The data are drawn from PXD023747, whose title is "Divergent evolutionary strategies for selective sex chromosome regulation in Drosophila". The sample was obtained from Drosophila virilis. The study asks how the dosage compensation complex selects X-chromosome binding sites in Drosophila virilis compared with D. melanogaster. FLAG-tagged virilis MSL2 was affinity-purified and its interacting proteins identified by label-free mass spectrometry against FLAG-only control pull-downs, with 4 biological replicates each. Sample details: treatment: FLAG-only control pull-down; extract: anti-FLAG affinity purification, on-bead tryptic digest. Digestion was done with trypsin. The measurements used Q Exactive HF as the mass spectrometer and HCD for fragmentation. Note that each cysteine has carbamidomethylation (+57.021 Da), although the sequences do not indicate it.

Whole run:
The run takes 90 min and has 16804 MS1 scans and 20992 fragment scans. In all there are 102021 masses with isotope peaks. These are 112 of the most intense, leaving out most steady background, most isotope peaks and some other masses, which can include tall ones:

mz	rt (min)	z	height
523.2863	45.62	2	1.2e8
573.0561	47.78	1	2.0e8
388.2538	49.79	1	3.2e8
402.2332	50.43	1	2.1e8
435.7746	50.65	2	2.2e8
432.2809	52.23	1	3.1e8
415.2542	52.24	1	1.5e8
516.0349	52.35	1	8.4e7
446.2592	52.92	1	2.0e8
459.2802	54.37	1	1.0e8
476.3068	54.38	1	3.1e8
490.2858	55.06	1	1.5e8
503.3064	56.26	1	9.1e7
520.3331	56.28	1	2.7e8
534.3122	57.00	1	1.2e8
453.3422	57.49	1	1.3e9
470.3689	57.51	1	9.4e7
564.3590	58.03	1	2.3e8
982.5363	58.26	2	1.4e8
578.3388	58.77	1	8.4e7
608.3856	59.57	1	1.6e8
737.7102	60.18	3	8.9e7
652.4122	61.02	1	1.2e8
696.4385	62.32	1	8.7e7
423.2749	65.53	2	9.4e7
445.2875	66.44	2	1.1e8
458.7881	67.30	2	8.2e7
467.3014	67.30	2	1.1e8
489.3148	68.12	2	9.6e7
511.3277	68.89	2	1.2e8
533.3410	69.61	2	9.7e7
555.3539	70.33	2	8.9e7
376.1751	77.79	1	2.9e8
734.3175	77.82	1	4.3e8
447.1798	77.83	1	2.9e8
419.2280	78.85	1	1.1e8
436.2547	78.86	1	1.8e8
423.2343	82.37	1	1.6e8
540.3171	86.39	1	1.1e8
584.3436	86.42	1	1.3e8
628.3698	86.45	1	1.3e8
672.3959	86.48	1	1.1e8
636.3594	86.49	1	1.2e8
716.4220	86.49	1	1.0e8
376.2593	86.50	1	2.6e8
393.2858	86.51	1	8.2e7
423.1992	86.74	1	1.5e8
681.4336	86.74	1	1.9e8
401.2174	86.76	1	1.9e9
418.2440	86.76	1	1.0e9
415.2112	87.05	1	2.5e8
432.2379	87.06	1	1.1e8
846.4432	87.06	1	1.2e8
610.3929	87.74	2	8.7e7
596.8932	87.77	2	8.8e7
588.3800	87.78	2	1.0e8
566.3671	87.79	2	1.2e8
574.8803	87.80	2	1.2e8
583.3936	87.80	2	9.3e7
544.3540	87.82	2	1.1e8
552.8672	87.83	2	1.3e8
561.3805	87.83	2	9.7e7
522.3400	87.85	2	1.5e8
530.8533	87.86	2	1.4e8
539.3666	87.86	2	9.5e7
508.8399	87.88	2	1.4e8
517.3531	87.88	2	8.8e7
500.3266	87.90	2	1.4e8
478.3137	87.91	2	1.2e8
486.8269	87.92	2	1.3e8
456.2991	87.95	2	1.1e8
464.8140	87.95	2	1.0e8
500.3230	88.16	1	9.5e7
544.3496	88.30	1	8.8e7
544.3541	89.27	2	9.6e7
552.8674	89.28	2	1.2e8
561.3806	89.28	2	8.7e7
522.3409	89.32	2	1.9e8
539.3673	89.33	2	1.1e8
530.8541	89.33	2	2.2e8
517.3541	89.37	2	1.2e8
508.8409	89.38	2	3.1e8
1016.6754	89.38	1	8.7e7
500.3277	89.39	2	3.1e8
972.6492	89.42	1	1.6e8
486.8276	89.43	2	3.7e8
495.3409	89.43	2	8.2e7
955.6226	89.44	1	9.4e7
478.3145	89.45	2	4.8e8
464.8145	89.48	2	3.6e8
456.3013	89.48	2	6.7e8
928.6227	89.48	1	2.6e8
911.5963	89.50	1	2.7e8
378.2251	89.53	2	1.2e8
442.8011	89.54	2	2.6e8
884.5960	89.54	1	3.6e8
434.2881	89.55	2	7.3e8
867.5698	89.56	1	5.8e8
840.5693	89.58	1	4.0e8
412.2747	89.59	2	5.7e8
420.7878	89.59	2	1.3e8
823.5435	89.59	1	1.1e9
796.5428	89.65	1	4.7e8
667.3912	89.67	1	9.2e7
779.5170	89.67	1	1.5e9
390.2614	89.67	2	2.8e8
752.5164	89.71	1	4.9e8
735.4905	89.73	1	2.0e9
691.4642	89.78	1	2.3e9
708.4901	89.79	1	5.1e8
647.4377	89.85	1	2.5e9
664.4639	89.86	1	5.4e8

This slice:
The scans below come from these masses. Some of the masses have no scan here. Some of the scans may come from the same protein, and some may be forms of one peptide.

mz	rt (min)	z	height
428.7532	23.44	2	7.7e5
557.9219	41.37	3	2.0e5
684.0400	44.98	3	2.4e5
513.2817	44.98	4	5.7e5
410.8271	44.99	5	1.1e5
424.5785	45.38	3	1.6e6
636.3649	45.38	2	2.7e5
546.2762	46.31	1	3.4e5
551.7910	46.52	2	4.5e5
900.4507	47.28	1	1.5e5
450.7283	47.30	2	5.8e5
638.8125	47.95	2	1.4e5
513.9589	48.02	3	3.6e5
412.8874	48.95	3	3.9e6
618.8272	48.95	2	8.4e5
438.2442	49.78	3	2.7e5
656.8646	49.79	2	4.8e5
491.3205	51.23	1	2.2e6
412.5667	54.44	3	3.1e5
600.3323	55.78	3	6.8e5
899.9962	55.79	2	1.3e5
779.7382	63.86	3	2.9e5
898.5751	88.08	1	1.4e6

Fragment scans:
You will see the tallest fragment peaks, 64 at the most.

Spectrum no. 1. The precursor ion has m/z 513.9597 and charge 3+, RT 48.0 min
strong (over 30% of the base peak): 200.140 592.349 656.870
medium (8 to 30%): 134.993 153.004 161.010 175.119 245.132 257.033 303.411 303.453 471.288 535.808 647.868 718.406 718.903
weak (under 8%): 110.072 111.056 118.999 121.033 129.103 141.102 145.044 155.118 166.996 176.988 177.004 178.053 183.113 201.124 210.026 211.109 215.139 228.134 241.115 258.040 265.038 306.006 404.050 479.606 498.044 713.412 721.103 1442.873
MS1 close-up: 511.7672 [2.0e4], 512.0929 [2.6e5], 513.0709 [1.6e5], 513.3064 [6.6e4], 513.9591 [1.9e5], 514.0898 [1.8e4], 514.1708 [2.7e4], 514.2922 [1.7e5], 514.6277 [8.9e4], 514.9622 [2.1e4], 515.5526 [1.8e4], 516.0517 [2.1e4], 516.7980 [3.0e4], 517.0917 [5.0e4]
Likeliest peptide: NIELEVRNPTKAR
Estimated probability: 99%
From: Ribosome biogenesis protein NOP53 (Dvir\GJ15381, B4MD84)
Peak annotations: 175.12 y(1) +R, 471.29 y(8)²⁺, 535.81 y(9)²⁺ +E, 592.35 y(10)²⁺ +L, 656.87 y(11)²⁺ +E, 713.41 y(12)²⁺ +I, 228.13 b(2) +NI, 647.87 b(11)²⁺, 211.11 b(2)-NH3, 200.14 a(2)

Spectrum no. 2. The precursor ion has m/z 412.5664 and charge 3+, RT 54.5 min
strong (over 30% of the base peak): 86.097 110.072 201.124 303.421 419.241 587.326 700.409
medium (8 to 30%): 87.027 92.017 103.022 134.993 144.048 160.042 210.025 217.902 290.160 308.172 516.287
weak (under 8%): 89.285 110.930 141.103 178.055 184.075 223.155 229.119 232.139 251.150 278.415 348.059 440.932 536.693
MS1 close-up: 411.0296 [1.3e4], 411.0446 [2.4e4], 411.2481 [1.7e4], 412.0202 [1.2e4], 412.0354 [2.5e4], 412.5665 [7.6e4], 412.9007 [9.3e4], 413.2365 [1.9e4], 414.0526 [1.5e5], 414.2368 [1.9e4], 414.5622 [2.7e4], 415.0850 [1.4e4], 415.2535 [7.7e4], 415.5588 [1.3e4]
Likeliest peptide: DLAVHIAGNIGR
Estimated probability: 95%
From: Ribosome biogenesis protein NOP53 (Dvir\GJ15381, B4MD84)
Peak annotations: 232.14 y(2) +GR, 516.29 y(5) +GNI, 587.33 y(6) +A, 700.41 y(7) +I, 419.24 y(8)²⁺ +H, 229.12 b(2) +DL, 201.12 a(2), 223.16 int HI-CO, 251.15 int HI, 308.17 int AVH, 86.10 immonium L/I, 110.07 immonium H

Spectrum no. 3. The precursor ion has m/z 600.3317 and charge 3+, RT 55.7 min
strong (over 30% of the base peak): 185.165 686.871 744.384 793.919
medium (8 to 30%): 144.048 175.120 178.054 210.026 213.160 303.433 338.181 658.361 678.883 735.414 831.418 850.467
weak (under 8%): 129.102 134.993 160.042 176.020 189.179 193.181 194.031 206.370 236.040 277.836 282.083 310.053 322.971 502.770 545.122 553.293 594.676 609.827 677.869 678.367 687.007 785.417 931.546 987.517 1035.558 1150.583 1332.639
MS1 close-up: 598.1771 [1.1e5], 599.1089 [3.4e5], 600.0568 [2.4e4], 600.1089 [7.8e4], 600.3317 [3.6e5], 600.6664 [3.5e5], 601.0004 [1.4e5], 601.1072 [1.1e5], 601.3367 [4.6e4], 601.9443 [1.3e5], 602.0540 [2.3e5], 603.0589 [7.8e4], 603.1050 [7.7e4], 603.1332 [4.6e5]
Likeliest peptide: VLVDGPLTGVPRQEYR
Estimated probability: 99%
From: Large ribosomal subunit protein eL14 (RpL14, Q95ZE8)
Peak annotations: 175.12 y(1) +R, 338.18 y(2) +Y, 502.77 y(8)²⁺, 553.29 y(9)²⁺ +T, 609.83 y(10)²⁺ +L, 658.36 y(11)²⁺ +P, 686.87 y(12)²⁺ +G, 744.38 y(13)²⁺ +D, 793.92 y(14)²⁺ +V, 850.47 y(15)²⁺ +L, 213.16 b(2) +VL, 831.42 y(6)-NH3, 677.87 y(12)-H2O²⁺, 185.17 a(2), 678.37 y(12)-H2O²⁺ 13C

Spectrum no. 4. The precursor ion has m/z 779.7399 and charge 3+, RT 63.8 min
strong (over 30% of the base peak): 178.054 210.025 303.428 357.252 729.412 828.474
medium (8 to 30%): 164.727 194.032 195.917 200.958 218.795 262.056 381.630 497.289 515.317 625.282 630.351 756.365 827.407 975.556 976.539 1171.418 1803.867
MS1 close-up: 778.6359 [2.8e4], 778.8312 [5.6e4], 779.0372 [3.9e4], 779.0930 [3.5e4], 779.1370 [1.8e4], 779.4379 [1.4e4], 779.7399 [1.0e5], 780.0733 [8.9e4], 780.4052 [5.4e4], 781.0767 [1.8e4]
Likeliest peptide: IGTFTDKQNEDLFVVDASPLK
Estimated probability: 90%
From: Ribosome biogenesis protein NOP53 (Dvir\GJ15381, B4MD84)
Peak annotations: 357.25 y(3) +PLK, 515.32 y(5) +AS, 630.35 y(6) +D, 729.41 y(7) +V, 828.47 y(8) +V, 975.56 y(9) +F, 625.28 b(11)²⁺

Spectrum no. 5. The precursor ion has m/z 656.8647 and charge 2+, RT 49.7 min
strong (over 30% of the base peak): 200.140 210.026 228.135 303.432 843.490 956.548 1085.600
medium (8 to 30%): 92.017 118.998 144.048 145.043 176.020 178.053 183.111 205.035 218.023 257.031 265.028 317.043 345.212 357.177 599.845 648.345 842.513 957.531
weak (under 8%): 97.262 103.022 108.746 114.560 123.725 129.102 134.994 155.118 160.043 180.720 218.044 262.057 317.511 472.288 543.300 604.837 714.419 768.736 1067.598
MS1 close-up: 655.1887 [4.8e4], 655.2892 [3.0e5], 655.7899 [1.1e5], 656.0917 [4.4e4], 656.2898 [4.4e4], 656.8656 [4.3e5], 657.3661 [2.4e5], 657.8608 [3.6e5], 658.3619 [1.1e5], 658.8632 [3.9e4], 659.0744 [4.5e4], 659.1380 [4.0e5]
Compared with scan 1, this peptide measures about 227.14 Da lighter. Recurring here: that scan's b(2). Moved by the same mass, divided by the ion's charge: that scan's y(11)²⁺ to 543.30 (y(9)²⁺ here), y(12)²⁺ to 599.85 (y(10)²⁺ here).
Likeliest peptide: NIELEVRNPTK
Estimated probability: 99%
From: Ribosome biogenesis protein NOP53 (Dvir\GJ15381, B4MD84)
Peak annotations: 345.21 y(3) +PTK, 714.42 y(6) +VRN, 956.55 y(8) +LE, 1085.60 y(9) +E, 543.30 y(9)²⁺, 599.85 y(10)²⁺ +I, 228.14 b(2) +NI, 357.18 b(3) +E, 129.10 y(1)-H2O, 1067.60 y(9)-H2O, 200.14 a(2), 648.35 precursor-NH3²⁺

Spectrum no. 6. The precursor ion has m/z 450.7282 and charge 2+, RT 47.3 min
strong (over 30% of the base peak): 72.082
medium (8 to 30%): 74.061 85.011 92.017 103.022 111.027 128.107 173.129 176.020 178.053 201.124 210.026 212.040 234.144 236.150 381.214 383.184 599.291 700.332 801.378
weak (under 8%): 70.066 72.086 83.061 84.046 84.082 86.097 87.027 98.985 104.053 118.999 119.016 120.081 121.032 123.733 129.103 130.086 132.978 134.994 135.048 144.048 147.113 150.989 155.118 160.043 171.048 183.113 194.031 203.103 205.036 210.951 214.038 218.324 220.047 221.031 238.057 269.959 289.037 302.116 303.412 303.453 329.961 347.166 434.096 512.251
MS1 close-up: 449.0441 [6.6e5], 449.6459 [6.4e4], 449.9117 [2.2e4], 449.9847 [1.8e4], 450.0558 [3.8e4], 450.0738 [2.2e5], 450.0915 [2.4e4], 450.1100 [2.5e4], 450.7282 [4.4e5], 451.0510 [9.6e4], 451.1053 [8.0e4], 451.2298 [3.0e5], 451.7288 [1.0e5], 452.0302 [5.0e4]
Likeliest peptide: VTTSMFSK
Estimated probability: 99%
From: Ribosome biogenesis protein NOP53 (Dvir\GJ15381, B4MD84)
Peak annotations: 147.11 y(1) +K, 234.14 y(2) +S, 381.21 y(3) +F, 512.25 y(4) +M, 599.29 y(5) +S, 700.33 y(6) +T, 801.38 y(7) +T, 201.12 b(2) +VT, 129.10 y(1)-H2O, 130.09 y(1)-NH3, 183.11 b(2)-H2O, 173.13 a(2), 203.10 int TT, 72.08 immonium V, 74.06 immonium T, 84.08 immonium K-NH3, 104.05 immonium M, 120.08 immonium F

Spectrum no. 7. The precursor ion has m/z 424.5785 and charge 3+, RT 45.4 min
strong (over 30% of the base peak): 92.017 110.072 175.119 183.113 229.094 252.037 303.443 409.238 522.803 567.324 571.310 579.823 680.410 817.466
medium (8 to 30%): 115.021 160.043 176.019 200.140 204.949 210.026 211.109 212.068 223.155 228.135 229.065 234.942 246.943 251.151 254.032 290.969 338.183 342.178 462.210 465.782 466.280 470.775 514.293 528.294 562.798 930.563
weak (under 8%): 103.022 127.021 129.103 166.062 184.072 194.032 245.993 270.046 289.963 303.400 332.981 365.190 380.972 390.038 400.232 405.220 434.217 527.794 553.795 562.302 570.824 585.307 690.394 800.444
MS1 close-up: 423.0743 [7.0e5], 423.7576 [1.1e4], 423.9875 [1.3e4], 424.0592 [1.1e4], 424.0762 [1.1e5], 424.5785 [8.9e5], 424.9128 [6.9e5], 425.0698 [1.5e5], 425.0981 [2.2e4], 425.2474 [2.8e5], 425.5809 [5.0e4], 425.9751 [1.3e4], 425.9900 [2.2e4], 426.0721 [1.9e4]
Likeliest peptide: LNNLHLTKYR
Estimated probability: 99%
From: Large ribosomal subunit protein eL14 (RpL14, Q95ZE8)
Peak annotations: 175.12 y(1) +R, 338.18 y(2) +Y, 466.28 y(3) +K, 567.32 y(4) +T, 680.41 y(5) +L, 817.47 y(6) +H, 409.24 y(6)²⁺, 930.56 y(7) +L, 465.78 y(7)²⁺, 522.80 y(8)²⁺ +N, 579.82 y(9)²⁺ +N, 228.14 b(2) +LN, 342.18 b(3) +N, 800.44 y(6)-NH3, 400.23 y(6)-H2O²⁺, 514.29 y(8)-NH3²⁺, 570.82 y(9)-H2O²⁺, 571.31 y(9)-NH3²⁺, 211.11 b(2)-NH3, 200.14 a(2), 223.16 int LH-CO, 229.09 int NN, 251.15 int LH, 110.07 immonium H

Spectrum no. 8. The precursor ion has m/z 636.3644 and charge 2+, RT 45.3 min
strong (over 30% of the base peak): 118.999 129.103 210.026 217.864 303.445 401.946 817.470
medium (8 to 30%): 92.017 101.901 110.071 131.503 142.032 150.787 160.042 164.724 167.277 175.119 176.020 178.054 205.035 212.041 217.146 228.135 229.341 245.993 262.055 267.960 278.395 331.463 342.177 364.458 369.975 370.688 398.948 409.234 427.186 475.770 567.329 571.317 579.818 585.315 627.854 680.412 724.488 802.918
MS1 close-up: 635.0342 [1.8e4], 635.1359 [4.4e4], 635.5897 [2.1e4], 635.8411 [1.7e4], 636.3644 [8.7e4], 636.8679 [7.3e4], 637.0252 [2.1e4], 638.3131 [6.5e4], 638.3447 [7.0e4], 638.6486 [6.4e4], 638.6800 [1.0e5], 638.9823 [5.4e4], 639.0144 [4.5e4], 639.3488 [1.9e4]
The same neutral mass as scan 7, at another charge and at about the same time. Shared peaks include that scan's b(2), b(3), y(1), y(4), y(5), y(6), y(6)²⁺ and y(9)²⁺.
Likeliest peptide: LNNLHLTKYR
Estimated probability: 99%
From: Large ribosomal subunit protein eL14 (RpL14, Q95ZE8)
Peak annotations: 175.12 y(1) +R, 567.33 y(4) +TKY, 680.41 y(5) +L, 817.47 y(6) +H, 409.23 y(6)²⁺, 579.82 y(9)²⁺ +NNL, 228.14 b(2) +LN, 342.18 b(3) +N, 571.32 y(9)-NH3²⁺, 627.85 precursor-NH3²⁺, 110.07 immonium H

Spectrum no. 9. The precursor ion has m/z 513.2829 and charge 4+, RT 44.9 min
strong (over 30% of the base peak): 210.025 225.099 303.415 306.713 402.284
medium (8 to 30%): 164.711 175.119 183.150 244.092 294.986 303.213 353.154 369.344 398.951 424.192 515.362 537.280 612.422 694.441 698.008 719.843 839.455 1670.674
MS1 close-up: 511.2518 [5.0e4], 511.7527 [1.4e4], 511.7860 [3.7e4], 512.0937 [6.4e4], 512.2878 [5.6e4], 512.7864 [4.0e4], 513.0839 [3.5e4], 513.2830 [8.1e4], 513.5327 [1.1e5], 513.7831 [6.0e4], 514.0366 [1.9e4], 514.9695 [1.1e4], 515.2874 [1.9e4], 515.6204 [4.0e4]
Likeliest peptide: SHQALENTSKVQDPIVKR
Estimated probability: 99%
From: Ribosome biogenesis protein NOP53 (Dvir\GJ15381, B4MD84)
Peak annotations: 175.12 y(1) +R, 303.21 y(2) +K, 402.28 y(3) +V, 515.36 y(4) +I, 612.42 y(5) +P, 306.71 y(5)²⁺, 225.10 b(2) +SH, 353.15 b(3) +Q, 424.19 b(4) +A, 537.28 b(5) +L, 719.84 b(13)²⁺, 244.09 int EN

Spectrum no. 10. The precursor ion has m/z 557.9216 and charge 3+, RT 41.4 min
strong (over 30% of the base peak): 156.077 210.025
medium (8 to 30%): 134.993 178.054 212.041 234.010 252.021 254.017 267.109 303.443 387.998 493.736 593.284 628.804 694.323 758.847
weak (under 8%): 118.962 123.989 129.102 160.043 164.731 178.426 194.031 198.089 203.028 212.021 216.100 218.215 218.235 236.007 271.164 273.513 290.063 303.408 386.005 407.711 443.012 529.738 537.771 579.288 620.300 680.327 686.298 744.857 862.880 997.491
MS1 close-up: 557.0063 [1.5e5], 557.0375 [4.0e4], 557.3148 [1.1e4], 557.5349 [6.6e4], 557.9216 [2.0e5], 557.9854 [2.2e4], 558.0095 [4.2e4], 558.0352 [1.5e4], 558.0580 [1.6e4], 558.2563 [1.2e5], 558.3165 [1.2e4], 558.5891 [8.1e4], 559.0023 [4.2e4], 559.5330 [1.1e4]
Likeliest peptide: RRLDTGDGDAQAMEH
Estimated probability: 99%
From: RuvB-like helicase (Dvir\GJ13482, B4LCH3)
Peak annotations: 156.08 y(1) +H, 686.30 y(6), 271.16 b(4)²⁺, 407.71 b(7)²⁺ +TGD, 493.74 b(9)²⁺ +GD, 593.28 b(11)²⁺ +AQ, 628.80 b(12)²⁺ +A, 694.32 b(13)²⁺ +M, 758.85 b(14)²⁺ +E, 267.11 y(2)-H2O

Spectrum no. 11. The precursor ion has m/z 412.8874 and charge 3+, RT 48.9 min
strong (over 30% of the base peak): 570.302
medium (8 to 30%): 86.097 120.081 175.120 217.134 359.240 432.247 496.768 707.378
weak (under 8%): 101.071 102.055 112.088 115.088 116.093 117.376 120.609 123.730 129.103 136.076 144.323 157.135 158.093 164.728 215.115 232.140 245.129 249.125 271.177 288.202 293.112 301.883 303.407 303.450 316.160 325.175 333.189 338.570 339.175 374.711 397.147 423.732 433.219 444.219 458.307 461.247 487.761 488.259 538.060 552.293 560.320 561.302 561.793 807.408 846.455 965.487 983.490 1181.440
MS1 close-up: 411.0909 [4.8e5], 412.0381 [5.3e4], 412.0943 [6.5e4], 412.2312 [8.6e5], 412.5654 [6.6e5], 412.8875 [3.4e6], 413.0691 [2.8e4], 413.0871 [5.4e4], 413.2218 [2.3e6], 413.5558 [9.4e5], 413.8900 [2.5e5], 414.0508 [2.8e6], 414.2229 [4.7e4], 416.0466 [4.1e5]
Likeliest peptide: PFERFVQTGR
Estimated probability: 99%
From: Large ribosomal subunit protein eL14 (RpL14, Q95ZE8)
Peak annotations: 175.12 y(1) +R, 232.14 y(2) +G, 333.19 y(3) +T, 461.25 y(4) +Q, 560.32 y(5) +V, 707.38 y(6) +F, 432.25 y(7)²⁺ +R, 496.77 y(8)²⁺ +E, 570.30 y(9)²⁺ +F, 245.13 b(2) +PF, 339.18 b(5)²⁺ +ERF, 158.09 y(1)-NH3, 215.12 y(2)-NH3, 316.16 y(3)-NH3, 444.22 y(4)-NH3, 846.46 y(7)-NH3, 423.73 y(7)-NH3²⁺, 487.76 y(8)-H2O²⁺, 488.26 y(8)-NH3²⁺, 561.30 y(9)-H2O²⁺, 561.79 y(9)-NH3²⁺, 217.13 a(2), 433.22 int FER, 101.07 immonium Q, 102.06 immonium E, 112.09 immonium R-NH3, 120.08 immonium F

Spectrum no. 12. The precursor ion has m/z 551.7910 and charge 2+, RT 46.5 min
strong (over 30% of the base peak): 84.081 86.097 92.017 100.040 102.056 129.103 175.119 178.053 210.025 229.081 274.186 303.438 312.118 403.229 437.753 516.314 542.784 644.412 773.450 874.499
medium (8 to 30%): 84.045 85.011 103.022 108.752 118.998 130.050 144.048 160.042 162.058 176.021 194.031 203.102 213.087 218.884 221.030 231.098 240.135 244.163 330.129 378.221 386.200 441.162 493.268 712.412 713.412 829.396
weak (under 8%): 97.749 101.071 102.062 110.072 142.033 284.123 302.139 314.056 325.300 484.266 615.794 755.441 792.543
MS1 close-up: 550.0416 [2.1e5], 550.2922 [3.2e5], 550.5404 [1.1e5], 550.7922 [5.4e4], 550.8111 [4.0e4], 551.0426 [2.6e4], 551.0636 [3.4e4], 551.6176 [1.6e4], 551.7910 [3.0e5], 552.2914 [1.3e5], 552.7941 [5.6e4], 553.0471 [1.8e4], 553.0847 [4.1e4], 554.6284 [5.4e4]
Likeliest peptide: [+42.0106]-GETEKIEVR
Estimated probability: 99%
From: RuvB-like helicase (Dvir\GJ13482, B4LCH3)
Peak annotations: 175.12 y(1) +R, 274.19 y(2) +V, 403.23 y(3) +E, 516.31 y(4) +I, 644.41 y(5) +K, 773.45 y(6) +E, 874.50 y(7) +T, 437.75 y(7)²⁺, 100.04 b(1) +[+42.0106]-G, 229.08 b(2) +E, 330.13 b(3) +T, 829.40 b(7), 386.20 y(3)-NH3, 755.44 y(6)-H2O, 378.22 y(6)-H2O²⁺, 493.27 y(8)-H2O²⁺, 312.12 b(3)-H2O, 441.16 b(4)-H2O, 302.14 a(3), 542.78 precursor-H2O²⁺, 203.10 int ET-CO, 213.09 int ET-H2O, 231.10 int ET, 84.05 immonium E-H2O, 84.08 immonium K-NH3, 86.10 immonium L/I, 102.06 immonium E

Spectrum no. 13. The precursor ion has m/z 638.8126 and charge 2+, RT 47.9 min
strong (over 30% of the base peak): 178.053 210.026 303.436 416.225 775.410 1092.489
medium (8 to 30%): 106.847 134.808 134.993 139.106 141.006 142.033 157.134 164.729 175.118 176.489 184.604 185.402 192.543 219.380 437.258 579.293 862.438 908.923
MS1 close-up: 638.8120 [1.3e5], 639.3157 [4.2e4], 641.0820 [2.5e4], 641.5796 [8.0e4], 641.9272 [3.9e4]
Likeliest peptide: LADDSPVYPSGR
Estimated probability: 99%
From: Uncharacterized protein, isoform A (Dvir\GJ12844, B4LBQ8)
Peak annotations: 175.12 y(1) +R, 416.23 y(4) +PSG, 579.29 y(5) +Y, 775.41 y(7) +PV, 862.44 y(8) +S, 1092.49 y(10) +DD, 157.13 a(2)

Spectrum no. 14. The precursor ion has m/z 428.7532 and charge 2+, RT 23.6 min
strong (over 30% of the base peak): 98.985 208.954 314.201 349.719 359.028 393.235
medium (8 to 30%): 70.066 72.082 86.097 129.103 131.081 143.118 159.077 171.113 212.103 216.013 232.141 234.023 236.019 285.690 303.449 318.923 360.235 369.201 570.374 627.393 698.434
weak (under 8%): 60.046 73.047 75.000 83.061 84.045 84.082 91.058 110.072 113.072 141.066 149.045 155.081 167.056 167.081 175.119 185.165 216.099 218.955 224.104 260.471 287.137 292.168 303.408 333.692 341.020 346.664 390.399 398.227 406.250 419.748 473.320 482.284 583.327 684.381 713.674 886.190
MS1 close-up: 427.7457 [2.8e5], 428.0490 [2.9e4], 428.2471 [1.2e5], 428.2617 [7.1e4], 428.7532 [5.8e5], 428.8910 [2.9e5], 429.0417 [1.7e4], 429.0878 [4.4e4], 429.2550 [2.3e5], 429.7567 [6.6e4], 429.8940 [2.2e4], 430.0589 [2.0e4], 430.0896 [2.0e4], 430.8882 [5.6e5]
Likeliest peptide: ASAGPLKGR
Estimated probability: 99%
From: Large ribosomal subunit protein eL14 (RpL14, Q95ZE8)
Peak annotations: 175.12 y(1) +R, 232.14 y(2) +G, 360.24 y(3) +K, 473.32 y(4) +L, 570.37 y(5) +P, 285.69 y(5)²⁺, 627.39 y(6) +G, 314.20 y(6)²⁺, 698.43 y(7) +A, 349.72 y(7)²⁺, 393.24 y(8)²⁺ +S, 159.08 b(2) +AS, 287.14 b(4) +AG, 141.07 b(2)-H2O, 212.10 b(3)-H2O, 131.08 a(2), 419.75 precursor-H2O²⁺, 155.08 int GP, 216.10 int SAG, 60.05 immonium S, 70.07 immonium P, 84.08 immonium K-NH3, 86.10 immonium L/I

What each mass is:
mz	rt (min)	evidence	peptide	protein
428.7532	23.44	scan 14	ASAGPLKGR	RpL14
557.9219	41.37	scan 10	RRLDTGDGDAQAMEH	RuvB-like helicase (B4LCH3)
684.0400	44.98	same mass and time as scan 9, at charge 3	SHQALENTSKVQDPIVKR	Ribosome biogenesis protein NOP53 (B4MD84)
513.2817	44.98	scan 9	SHQALENTSKVQDPIVKR	Ribosome biogenesis protein NOP53 (B4MD84)
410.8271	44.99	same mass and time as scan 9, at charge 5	SHQALENTSKVQDPIVKR	Ribosome biogenesis protein NOP53 (B4MD84)
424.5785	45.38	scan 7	LNNLHLTKYR	RpL14
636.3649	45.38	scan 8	LNNLHLTKYR	RpL14
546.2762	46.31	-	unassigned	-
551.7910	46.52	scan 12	[+42.0106]-GETEKIEVR	RuvB-like helicase (B4LCH3)
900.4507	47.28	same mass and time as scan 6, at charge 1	VTTSMFSK	Ribosome biogenesis protein NOP53 (B4MD84)
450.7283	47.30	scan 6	VTTSMFSK	Ribosome biogenesis protein NOP53 (B4MD84)
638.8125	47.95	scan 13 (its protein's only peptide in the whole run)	LADDSPVYPSGR	Uncharacterized protein, isoform A (B4LBQ8) (rests on one peptide)
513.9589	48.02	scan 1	NIELEVRNPTKAR	Ribosome biogenesis protein NOP53 (B4MD84)
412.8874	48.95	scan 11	PFERFVQTGR	RpL14
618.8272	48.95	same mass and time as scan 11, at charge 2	PFERFVQTGR	RpL14
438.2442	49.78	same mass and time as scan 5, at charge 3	NIELEVRNPTK	Ribosome biogenesis protein NOP53 (B4MD84)
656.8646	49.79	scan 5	NIELEVRNPTK	Ribosome biogenesis protein NOP53 (B4MD84)
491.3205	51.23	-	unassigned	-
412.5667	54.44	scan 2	DLAVHIAGNIGR	Ribosome biogenesis protein NOP53 (B4MD84)
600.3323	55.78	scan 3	VLVDGPLTGVPRQEYR	RpL14
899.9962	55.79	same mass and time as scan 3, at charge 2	VLVDGPLTGVPRQEYR	RpL14
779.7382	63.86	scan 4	IGTFTDKQNEDLFVVDASPLK	Ribosome biogenesis protein NOP53 (B4MD84)
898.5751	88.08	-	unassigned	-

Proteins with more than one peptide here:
- Scans 1, 2, 4, 5, 6 and 9: 6 peptides of Ribosome biogenesis protein NOP53 (Dvir\GJ15381, B4MD84). These scans cover residues 42-62, 84-101, 112-124, 182-193 and 252-259 of its 479 residues.
- Scans 3, 7, 8, 11 and 14: 4 peptides of Large ribosomal subunit protein eL14 (RpL14, Q95ZE8). These scans cover residues 2-11, 15-23 and 36-61 of its 160 residues.
- Scans 10 and 12: 2 peptides of RuvB-like helicase (Dvir\GJ13482, B4LCH3). These scans cover residues 2-10 and 468-482 of its 482 residues.